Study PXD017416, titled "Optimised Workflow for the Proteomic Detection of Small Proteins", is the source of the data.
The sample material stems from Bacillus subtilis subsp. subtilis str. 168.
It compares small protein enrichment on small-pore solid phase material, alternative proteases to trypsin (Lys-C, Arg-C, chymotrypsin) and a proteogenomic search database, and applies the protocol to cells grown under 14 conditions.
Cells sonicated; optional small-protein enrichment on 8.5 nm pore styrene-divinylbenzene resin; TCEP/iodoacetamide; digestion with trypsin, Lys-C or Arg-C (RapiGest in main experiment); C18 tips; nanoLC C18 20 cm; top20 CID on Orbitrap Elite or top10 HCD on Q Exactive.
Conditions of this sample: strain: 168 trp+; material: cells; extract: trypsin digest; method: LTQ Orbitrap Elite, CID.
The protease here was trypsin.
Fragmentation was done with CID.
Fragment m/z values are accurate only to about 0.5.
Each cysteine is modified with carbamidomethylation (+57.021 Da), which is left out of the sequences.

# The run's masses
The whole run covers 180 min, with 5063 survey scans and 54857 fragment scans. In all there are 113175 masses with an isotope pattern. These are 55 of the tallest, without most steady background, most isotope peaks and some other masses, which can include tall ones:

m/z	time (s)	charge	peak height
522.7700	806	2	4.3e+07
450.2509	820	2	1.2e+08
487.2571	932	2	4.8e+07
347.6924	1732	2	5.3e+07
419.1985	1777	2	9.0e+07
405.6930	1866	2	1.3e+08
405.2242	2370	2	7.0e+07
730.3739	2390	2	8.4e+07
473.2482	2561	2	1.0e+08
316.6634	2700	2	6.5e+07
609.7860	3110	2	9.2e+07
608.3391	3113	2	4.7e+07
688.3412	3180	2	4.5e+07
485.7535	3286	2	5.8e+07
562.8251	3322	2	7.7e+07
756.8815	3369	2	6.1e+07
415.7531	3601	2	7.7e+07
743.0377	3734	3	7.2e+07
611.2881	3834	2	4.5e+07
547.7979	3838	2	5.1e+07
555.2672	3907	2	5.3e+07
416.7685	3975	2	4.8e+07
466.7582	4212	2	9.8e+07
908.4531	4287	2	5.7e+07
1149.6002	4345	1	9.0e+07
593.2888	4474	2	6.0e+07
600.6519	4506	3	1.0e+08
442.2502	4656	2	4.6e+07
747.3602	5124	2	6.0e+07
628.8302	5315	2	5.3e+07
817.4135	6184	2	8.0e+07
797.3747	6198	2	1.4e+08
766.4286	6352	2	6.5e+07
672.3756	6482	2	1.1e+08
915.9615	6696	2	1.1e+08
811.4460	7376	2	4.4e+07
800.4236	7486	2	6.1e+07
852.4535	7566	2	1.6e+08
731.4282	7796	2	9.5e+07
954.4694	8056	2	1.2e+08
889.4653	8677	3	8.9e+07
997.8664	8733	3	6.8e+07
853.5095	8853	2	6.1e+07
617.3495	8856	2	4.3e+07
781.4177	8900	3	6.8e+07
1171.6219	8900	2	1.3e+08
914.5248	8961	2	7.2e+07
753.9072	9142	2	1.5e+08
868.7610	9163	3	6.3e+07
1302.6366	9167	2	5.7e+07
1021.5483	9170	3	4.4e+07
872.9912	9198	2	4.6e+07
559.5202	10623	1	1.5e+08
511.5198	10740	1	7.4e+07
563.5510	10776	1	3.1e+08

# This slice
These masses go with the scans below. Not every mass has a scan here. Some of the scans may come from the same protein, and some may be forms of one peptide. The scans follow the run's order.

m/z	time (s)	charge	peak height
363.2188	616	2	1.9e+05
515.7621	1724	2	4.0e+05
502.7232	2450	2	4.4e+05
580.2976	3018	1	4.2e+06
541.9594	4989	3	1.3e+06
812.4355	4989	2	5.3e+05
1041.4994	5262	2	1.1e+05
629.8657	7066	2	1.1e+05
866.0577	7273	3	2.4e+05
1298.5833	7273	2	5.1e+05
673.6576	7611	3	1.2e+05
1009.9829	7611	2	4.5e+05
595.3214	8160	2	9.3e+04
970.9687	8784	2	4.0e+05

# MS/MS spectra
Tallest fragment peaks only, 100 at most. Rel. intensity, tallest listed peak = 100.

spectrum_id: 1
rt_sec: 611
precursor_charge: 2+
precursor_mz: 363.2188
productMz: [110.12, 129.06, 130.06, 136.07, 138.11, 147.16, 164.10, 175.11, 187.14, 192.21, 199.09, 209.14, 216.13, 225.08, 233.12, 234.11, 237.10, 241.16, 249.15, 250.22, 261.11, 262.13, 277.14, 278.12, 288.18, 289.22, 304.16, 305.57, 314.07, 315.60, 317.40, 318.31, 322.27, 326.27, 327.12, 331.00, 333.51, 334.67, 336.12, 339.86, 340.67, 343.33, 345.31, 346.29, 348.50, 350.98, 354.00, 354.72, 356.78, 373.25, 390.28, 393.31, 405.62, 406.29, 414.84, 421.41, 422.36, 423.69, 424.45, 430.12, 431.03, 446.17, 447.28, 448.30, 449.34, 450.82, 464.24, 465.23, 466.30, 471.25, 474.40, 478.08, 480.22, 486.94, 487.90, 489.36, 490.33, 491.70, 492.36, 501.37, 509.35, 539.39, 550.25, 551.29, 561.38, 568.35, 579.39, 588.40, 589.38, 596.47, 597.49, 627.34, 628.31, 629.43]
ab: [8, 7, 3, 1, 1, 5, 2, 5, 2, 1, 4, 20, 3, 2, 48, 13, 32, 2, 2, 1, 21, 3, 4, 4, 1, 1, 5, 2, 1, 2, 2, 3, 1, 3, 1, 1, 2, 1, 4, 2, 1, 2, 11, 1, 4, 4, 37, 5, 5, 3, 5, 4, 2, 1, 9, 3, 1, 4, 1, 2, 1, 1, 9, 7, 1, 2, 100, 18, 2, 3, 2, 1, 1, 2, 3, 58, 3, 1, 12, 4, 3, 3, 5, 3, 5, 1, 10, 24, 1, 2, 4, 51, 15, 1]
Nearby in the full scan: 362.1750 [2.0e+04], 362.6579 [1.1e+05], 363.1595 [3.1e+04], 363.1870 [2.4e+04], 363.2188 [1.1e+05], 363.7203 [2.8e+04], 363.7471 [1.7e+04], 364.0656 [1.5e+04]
What each peak is:
y1: 147.16
y4: 390.28
y5: 489.36
y6: 588.40
b2: 237.10
b4: 393.31
b5: 492.36
b6: 579.39
y2-18: 216.13
y4-17: 373.25
b3-18: 318.31
b6-18: 561.38
a2: 209.14
precursor-18(2+): 354.00
y5+i: 490.33
y6+i: 589.38
Peptide candidates:
1) HVVGVSK, probability 99%

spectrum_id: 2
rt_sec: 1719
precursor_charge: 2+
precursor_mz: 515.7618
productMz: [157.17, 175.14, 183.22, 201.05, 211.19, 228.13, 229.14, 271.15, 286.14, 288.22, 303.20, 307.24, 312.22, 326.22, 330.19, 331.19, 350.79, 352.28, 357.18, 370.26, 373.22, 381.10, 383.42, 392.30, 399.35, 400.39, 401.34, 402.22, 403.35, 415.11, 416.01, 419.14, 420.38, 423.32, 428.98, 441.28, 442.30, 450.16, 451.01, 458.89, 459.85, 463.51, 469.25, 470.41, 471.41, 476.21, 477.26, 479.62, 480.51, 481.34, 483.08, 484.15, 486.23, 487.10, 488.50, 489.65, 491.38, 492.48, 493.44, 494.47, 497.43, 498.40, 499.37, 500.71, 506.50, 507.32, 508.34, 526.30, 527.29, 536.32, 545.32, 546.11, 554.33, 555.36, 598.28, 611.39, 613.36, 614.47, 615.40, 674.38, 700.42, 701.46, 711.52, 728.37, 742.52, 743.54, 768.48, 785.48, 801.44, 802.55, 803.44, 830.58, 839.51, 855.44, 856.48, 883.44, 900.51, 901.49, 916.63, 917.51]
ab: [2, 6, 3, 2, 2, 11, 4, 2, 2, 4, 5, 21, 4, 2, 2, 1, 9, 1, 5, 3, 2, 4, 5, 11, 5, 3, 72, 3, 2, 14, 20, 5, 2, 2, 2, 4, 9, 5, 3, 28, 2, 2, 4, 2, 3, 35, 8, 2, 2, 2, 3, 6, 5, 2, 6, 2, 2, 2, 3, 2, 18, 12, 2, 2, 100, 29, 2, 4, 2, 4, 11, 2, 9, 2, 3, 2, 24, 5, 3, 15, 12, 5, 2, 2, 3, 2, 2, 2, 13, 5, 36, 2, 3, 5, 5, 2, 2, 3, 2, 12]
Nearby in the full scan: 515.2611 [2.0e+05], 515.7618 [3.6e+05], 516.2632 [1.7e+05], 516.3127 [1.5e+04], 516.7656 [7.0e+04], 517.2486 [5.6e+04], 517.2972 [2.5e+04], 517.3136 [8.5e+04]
What each peak is:
y1: 175.14
y2: 303.20
y4: 545.32
y5: 674.38
y6: 803.44
y7: 917.51
b2: 228.13
b3: 357.18
b4: 486.23
y3-17: 399.35
y7-17: 900.51
b2-17: 211.19
b4-17: 469.25
b5-17: 598.28
precursor-18(2+): 506.50
b4+i: 487.10
Peptide candidates:
1) INEEELQR, probability 99%

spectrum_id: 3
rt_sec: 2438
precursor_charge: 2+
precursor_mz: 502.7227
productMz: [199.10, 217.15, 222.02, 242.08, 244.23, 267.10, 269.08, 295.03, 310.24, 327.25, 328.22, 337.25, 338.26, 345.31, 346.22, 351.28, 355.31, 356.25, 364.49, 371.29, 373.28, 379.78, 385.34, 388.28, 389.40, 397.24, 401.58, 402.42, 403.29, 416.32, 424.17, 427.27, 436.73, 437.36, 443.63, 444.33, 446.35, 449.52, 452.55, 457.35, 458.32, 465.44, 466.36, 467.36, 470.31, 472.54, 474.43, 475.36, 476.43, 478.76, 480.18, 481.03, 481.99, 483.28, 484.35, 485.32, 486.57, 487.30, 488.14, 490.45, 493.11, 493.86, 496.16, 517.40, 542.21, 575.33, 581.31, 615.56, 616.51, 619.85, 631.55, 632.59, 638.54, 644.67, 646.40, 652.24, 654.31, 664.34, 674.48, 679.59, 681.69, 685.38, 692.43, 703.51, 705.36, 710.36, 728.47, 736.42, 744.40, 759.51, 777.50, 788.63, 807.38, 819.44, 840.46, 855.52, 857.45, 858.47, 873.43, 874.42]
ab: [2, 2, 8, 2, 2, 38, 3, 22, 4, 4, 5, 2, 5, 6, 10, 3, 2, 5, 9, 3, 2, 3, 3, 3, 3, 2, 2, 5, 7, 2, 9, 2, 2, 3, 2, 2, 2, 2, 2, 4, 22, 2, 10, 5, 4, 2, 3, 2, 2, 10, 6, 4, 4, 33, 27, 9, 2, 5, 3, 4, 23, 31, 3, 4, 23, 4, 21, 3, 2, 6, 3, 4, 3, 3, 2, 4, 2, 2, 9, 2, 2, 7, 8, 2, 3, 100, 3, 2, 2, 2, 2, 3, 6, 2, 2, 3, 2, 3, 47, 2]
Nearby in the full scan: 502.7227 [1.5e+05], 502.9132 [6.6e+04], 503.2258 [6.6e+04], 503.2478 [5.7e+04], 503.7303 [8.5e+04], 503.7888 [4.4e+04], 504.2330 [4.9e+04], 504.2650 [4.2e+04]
What each peak is:
y3: 351.28
y5: 581.31
y6: 710.36
y7: 873.43
b2: 295.03
b3: 424.17
b5: 654.31
a2: 267.10
precursor-18(2+): 493.86
y7+i: 874.42
Peptide candidates:
1) MYETEGFK, probability 80%

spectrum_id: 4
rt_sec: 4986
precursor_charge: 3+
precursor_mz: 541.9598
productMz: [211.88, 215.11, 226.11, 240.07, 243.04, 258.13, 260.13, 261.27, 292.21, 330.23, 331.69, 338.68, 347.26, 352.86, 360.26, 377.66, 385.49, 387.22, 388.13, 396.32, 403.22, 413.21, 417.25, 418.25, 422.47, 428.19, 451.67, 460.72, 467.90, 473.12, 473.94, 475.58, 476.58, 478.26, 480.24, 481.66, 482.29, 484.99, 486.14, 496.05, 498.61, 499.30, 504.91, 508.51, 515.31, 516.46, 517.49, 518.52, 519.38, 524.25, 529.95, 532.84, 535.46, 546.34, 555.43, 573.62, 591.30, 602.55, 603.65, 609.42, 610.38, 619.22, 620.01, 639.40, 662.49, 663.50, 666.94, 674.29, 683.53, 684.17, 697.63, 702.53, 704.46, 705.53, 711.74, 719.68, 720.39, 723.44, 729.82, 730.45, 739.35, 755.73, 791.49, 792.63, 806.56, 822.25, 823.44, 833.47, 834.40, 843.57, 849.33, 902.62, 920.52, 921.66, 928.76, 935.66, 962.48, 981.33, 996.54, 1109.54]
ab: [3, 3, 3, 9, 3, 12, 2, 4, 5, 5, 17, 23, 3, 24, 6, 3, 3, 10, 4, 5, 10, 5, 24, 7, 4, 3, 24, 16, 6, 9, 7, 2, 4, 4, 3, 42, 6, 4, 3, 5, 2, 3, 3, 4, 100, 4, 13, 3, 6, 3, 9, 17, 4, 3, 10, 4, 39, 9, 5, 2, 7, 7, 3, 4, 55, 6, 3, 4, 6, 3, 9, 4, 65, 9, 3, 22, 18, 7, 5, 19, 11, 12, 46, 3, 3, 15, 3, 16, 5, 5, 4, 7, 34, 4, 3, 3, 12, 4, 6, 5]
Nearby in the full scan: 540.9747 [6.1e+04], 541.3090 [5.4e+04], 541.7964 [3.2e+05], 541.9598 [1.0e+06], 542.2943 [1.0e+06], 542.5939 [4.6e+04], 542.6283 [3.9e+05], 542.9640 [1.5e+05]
What each peak is:
y3: 347.26
y5: 515.31
y5(2+): 258.13
y6: 662.49
y6(2+): 331.69
y7: 791.49
y7(2+): 396.32
y8: 920.52
y8(2+): 460.72
y9(2+): 517.49
y12(2+): 666.94
b2: 292.21
b4: 478.26
b5: 591.30
b6: 704.46
b6(2+): 352.86
b7: 833.47
b7(2+): 417.25
b8: 962.48
b8(2+): 481.66
b9: 1109.54
b9(2+): 555.43
b11(2+): 639.40
b13(2+): 739.35
y3-17: 330.23
y7-18(2+): 387.22
b13-18(2+): 730.45
y5+i: 516.46
y6+i: 663.50
b6+i: 705.53
y7+i: 792.63
b7+i: 834.40
y8+i: 921.66
Peptide candidates:
1) YKGEIIEEFPASLK, probability 99%

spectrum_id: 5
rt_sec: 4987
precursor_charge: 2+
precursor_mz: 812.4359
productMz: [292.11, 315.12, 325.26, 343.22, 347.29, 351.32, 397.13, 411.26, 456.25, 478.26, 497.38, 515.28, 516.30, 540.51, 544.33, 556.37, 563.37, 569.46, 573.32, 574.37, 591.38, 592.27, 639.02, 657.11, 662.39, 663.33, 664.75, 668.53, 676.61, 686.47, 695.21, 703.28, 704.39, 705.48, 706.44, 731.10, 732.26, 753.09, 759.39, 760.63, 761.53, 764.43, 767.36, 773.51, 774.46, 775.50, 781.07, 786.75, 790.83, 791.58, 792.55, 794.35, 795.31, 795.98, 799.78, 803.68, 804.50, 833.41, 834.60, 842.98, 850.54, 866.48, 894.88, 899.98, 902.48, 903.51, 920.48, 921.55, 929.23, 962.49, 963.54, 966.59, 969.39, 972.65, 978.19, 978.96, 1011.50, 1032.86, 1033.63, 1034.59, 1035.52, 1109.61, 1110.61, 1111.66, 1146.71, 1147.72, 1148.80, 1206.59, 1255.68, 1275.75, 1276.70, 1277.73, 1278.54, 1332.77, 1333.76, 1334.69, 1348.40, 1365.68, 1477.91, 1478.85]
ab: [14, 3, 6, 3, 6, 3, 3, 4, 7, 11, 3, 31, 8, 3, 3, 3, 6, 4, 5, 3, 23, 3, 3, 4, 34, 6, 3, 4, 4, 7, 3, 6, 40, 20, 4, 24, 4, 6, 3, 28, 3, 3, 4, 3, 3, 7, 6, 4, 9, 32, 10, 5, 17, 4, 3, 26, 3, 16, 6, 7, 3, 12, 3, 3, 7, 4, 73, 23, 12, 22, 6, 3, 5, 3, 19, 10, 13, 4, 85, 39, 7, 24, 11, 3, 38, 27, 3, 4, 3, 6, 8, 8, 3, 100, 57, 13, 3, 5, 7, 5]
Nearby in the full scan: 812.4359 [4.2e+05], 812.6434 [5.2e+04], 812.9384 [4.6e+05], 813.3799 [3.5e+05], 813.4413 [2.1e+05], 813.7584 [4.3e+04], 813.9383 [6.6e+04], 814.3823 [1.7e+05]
Same neutral mass as scan 4, at another charge and at about the same time. Shared peaks include scan 4's b7, b8, b9, y3, y5, y6, y7 and y8.
What each peak is:
y3: 347.29
y5: 515.28
y6: 662.39
y7: 791.58
y8: 920.48
y9: 1033.63
y10: 1146.71
y11: 1275.75
y12: 1332.77
y13(2+): 731.10
b2: 292.11
b4: 478.26
b5: 591.38
b6: 704.39
b7: 833.41
b8: 962.49
b9: 1109.61
b10: 1206.59
b13: 1477.91
y5-18: 497.38
y7-18: 773.51
y8-18: 902.48
b5-18: 573.32
b6-18: 686.47
a5: 563.37
precursor-18(2+): 803.68
y5+i: 516.30
b5+i: 592.27
y6+i: 663.33
b6+i: 705.48
y7+i: 792.55
b7+i: 834.60
y8+i: 921.55
b8+i: 963.54
y9+i: 1034.59
b9+i: 1110.61
y10+i: 1147.72
y12+i: 1333.76
b13+i: 1478.85
Peptide candidates:
1) YKGEIIEEFPASLK, probability 99%

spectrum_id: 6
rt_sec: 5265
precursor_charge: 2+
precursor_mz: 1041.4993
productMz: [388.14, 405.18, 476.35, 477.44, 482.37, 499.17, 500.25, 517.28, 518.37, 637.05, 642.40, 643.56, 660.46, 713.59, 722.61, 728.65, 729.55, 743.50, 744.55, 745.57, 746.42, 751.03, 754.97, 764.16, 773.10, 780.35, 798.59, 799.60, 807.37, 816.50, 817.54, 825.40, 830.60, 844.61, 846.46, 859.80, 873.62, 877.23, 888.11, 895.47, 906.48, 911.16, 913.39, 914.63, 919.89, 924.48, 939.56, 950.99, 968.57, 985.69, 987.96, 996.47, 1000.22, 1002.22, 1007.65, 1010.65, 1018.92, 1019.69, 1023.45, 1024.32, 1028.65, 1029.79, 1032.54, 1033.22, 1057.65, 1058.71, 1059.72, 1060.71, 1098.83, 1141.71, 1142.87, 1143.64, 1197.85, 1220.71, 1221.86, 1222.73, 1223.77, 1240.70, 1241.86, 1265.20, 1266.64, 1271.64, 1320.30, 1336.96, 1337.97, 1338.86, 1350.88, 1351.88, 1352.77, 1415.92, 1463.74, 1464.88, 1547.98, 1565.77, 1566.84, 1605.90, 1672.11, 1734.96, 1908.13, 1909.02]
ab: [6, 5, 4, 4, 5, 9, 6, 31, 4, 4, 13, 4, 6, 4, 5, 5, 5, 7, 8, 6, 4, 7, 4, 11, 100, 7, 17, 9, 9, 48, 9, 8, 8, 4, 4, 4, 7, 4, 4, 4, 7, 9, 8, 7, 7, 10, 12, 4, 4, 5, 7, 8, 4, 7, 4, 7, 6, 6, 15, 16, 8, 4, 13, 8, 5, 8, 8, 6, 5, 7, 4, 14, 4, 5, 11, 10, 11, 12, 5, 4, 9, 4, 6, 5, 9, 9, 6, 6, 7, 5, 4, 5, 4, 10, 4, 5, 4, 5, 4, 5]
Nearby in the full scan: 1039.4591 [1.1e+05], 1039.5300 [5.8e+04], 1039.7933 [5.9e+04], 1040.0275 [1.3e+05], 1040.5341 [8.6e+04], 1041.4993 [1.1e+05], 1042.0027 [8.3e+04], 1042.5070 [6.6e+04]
What each peak is:
y4: 517.28
y7: 816.50
y14(2+): 773.10
y15(2+): 830.60
b7: 825.40
b8: 924.48
b11: 1266.64
b14: 1565.77
y10-17: 1141.71
y11-17: 1240.70
y14-18(2+): 764.16
b3-18: 405.18
b7-18: 807.37
b8-18: 906.48
precursor-18(2+): 1032.54
y4+i: 518.37
y7+i: 817.54
y10-17+i: 1142.87
y11-17+i: 1241.86
b14+i: 1566.84
Peptide candidates:
1) YVCDTSVVLNDALDEGRR, probability 99%

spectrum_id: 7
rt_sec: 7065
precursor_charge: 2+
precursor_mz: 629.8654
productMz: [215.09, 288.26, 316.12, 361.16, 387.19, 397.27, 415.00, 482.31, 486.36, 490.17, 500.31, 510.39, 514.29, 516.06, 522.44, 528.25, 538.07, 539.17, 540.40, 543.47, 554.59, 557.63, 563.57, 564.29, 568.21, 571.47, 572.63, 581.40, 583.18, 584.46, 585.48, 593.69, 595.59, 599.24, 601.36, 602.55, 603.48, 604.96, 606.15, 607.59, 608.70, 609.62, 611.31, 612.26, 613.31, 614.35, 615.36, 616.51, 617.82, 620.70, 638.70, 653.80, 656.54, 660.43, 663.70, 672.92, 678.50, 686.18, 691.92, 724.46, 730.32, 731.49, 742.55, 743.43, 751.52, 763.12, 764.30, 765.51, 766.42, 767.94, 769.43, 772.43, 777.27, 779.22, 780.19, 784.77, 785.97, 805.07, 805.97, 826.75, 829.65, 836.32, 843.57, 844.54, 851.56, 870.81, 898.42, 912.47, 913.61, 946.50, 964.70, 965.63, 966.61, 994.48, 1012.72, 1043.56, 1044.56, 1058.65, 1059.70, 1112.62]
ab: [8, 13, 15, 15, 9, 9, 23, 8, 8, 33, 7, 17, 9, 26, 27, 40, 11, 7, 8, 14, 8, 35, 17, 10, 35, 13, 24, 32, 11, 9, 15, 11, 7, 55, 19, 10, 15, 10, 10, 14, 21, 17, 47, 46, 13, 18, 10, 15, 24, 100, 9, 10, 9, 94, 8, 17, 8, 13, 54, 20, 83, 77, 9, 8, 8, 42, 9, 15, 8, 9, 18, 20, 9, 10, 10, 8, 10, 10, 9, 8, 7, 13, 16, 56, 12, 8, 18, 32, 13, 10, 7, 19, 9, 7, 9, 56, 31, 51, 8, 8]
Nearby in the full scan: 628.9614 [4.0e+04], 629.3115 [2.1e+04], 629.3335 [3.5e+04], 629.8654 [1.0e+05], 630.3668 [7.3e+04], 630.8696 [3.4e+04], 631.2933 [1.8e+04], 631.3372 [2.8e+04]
What each peak is:
y3: 361.16
y4: 490.17
y5: 603.48
y6: 660.43
y8: 844.54
y10: 1058.65
b3: 316.12
b5: 528.25
b6: 599.24
b7: 656.54
b8: 769.43
b9: 898.42
b11: 1112.62
b4-18: 397.27
b5-18: 510.39
b6-18: 581.40
b8-18: 751.52
a3: 288.26
a4: 387.19
a5: 500.31
precursor-18(2+): 620.70
y10+i: 1059.70
Peptide candidates:
1) SIDVLAGIETLK, probability 99%

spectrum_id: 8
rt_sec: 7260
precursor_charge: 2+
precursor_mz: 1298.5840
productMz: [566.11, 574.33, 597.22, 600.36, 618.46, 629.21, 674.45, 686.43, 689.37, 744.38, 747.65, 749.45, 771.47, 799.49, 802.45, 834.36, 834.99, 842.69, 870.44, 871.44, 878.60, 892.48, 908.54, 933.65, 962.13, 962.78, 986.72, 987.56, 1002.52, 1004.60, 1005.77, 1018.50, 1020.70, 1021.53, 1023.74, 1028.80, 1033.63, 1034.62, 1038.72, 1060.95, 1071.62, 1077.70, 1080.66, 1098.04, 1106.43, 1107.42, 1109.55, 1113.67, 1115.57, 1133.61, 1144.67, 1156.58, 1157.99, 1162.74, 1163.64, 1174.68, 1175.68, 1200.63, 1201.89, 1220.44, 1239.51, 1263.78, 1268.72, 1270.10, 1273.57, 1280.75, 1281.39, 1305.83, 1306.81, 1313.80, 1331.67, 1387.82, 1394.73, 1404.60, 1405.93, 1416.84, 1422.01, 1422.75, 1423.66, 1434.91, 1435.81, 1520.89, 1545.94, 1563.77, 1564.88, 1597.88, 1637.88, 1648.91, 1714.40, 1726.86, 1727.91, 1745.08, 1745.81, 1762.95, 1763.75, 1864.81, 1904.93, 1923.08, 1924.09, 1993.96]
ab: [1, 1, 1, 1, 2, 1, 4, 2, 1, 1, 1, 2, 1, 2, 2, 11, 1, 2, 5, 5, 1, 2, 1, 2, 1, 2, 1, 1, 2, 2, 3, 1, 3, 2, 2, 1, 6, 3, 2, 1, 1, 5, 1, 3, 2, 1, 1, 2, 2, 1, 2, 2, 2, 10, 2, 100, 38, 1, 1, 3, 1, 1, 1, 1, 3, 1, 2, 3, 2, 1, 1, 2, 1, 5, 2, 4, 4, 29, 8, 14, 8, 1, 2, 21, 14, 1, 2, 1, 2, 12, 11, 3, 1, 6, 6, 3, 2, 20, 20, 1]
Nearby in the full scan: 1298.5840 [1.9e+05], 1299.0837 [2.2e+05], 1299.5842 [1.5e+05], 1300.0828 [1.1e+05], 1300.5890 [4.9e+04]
What each peak is:
y9: 1020.70
y10: 1077.70
y11: 1174.68
y12: 1305.83
y13: 1434.91
y14: 1563.77
y15: 1726.86
y17: 1923.08
b6: 674.45
b8: 870.44
b9: 1033.63
b10: 1162.74
b12: 1422.75
b15: 1762.95
y13-18: 1416.84
b11-18: 1273.57
b12-18: 1404.60
b9+i: 1034.62
b10+i: 1163.64
y11+i: 1175.68
y12+i: 1306.81
b12+i: 1423.66
y13+i: 1435.81
y14+i: 1564.88
y15+i: 1727.91
b15+i: 1763.75
y17+i: 1924.09
Peptide candidates:
1) ALAECEPVYEEMPGWTEDITGAK, probability 99%

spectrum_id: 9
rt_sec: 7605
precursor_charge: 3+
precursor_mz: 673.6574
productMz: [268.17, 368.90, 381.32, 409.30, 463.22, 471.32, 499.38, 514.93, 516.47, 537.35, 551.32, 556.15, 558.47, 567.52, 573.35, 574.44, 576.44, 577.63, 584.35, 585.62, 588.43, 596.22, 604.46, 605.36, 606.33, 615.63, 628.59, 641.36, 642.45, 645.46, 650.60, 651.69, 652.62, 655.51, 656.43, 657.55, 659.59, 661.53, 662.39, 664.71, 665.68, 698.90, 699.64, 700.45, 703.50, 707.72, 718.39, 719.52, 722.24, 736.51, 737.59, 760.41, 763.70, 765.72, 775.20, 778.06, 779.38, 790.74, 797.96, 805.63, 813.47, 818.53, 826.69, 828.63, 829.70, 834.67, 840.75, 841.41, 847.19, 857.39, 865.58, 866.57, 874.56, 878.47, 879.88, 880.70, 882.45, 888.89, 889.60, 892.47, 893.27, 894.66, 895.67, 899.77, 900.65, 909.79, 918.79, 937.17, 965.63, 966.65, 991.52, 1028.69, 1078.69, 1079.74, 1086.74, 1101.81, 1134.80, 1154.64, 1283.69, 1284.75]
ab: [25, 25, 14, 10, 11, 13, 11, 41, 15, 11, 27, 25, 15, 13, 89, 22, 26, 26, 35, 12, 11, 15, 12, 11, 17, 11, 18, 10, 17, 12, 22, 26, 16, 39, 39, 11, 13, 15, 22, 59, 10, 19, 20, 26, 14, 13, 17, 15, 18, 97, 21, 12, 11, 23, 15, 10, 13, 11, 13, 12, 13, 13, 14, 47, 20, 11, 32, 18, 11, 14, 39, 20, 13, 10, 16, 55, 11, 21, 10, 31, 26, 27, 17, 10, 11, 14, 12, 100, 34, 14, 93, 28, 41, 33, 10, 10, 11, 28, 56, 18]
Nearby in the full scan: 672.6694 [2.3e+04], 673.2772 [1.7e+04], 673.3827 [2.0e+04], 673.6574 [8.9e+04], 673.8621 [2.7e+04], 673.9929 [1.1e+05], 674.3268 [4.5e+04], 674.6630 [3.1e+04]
What each peak is:
y4: 516.47
y5: 573.35
y6: 736.51
y7: 865.58
y8: 1028.69
y8(2+): 514.93
y11(2+): 718.39
y12(2+): 775.20
b4: 471.32
b5: 584.35
b7: 828.63
b8: 991.52
b9: 1154.64
b10: 1283.69
b10(2+): 642.45
b14(2+): 880.70
b15(2+): 937.17
y4-17: 499.38
y5+i: 574.44
y6+i: 737.59
b7+i: 829.70
y7+i: 866.57
b10+i: 1284.75
Peptide candidates:
1) LEDILDEYYEYGQQIK, probability 99%

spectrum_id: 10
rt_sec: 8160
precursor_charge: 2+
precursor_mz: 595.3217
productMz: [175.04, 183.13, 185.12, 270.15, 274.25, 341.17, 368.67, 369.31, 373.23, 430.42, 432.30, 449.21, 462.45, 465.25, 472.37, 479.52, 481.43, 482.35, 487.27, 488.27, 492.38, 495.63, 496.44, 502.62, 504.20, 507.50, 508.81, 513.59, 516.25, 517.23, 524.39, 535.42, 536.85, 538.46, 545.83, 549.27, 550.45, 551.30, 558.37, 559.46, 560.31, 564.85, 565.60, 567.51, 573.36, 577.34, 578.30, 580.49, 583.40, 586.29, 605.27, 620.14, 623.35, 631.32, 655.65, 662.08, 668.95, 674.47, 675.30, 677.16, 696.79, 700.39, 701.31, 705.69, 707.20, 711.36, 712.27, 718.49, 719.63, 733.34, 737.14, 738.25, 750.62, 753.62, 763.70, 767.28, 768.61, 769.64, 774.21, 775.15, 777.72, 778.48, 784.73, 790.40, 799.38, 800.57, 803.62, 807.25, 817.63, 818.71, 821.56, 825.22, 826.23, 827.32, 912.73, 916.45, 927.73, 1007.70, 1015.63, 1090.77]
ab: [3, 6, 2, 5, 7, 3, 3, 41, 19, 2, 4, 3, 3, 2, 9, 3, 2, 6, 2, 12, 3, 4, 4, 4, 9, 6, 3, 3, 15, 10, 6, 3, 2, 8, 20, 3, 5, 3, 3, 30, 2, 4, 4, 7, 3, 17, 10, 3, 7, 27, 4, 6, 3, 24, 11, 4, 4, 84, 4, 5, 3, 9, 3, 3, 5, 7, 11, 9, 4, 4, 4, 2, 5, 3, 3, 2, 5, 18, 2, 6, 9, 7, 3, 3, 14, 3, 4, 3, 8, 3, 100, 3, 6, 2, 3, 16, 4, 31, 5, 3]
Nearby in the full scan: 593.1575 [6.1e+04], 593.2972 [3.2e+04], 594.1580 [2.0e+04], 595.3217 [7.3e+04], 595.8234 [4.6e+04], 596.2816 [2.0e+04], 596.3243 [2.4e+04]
What each peak is: none
Peptide candidates: no peptide assigned

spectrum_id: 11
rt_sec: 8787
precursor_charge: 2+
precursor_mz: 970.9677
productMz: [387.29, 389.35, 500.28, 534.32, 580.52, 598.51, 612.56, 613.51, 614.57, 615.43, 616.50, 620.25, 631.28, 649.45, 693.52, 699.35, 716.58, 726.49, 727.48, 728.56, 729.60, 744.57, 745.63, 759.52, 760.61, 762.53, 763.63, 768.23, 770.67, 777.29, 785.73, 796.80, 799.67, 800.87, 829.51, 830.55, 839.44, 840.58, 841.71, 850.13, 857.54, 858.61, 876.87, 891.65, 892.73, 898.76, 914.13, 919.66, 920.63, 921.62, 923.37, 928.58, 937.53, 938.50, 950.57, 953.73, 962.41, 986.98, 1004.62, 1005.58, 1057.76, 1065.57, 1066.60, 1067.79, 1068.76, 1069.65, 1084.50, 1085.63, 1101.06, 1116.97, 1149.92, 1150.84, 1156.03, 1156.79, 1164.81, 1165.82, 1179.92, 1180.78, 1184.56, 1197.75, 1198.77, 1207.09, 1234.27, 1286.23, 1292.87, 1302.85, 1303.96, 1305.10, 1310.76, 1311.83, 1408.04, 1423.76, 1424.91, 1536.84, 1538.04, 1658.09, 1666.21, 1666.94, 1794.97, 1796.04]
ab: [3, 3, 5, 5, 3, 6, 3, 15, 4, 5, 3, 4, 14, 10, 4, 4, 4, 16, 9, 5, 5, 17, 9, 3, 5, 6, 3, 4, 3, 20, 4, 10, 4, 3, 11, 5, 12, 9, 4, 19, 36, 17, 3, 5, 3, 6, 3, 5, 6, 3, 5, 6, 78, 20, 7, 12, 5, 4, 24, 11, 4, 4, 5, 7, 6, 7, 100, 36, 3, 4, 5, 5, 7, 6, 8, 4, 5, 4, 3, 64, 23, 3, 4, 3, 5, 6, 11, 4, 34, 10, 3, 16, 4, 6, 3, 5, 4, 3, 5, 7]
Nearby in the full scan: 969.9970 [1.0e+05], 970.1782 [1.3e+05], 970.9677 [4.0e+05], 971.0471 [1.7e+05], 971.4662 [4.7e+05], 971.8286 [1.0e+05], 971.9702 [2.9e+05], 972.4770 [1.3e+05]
What each peak is:
y4: 534.32
y5: 649.45
y6: 777.29
y7: 937.53
y8: 1084.50
y9: 1197.75
y10: 1310.76
y11: 1423.76
y13(2+): 850.13
b6: 744.57
b7: 857.54
b8: 1004.62
b9: 1164.81
b10: 1292.87
b12: 1536.84
y3-18: 387.29
y8-18: 1066.60
b4-18: 500.28
b5-18: 613.51
b6-18: 726.49
b7-18: 839.44
a6: 716.58
a7: 829.51
b5 or y5-18: 631.28
b6+i: 745.63
b7+i: 858.61
y7+i: 938.50
b8+i: 1005.58
y8+i: 1085.63
b9+i: 1165.82
y9+i: 1198.77
y10+i: 1311.83
y11+i: 1424.91
b12+i: 1538.04
Peptide candidates:
1) EIFQLLLFCQDEEEK, probability 99%

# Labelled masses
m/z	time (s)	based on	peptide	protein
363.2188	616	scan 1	HVVGVSK	purA
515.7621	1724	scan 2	INEEELQR	ycbG
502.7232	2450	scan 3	MYETEGFK (uncertain)	purA, if the peptide is right
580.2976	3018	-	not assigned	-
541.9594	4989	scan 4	YKGEIIEEFPASLK	purA
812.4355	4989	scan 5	YKGEIIEEFPASLK	purA
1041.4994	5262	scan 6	YVCDTSVVLNDALDEGRR	purA
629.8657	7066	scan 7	SIDVLAGIETLK	purA
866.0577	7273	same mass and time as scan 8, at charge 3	ALAECEPVYEEMPGWTEDITGAK	purA
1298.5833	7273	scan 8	ALAECEPVYEEMPGWTEDITGAK	purA
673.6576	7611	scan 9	LEDILDEYYEYGQQIK	purA
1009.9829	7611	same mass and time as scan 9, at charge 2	LEDILDEYYEYGQQIK	purA
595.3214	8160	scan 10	not assigned	-
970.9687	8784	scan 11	EIFQLLLFCQDEEEK	ykrA

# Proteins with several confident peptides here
- Scans 1, 4, 5, 6, 7, 8 and 9: 6 peptides of Adenylosuccinate synthetase (purA, P29726). These scans cover residues 182-197, 199-216, 260-266, 330-341 and 348-384 of its 430 residues. Scan 3 may belong here too.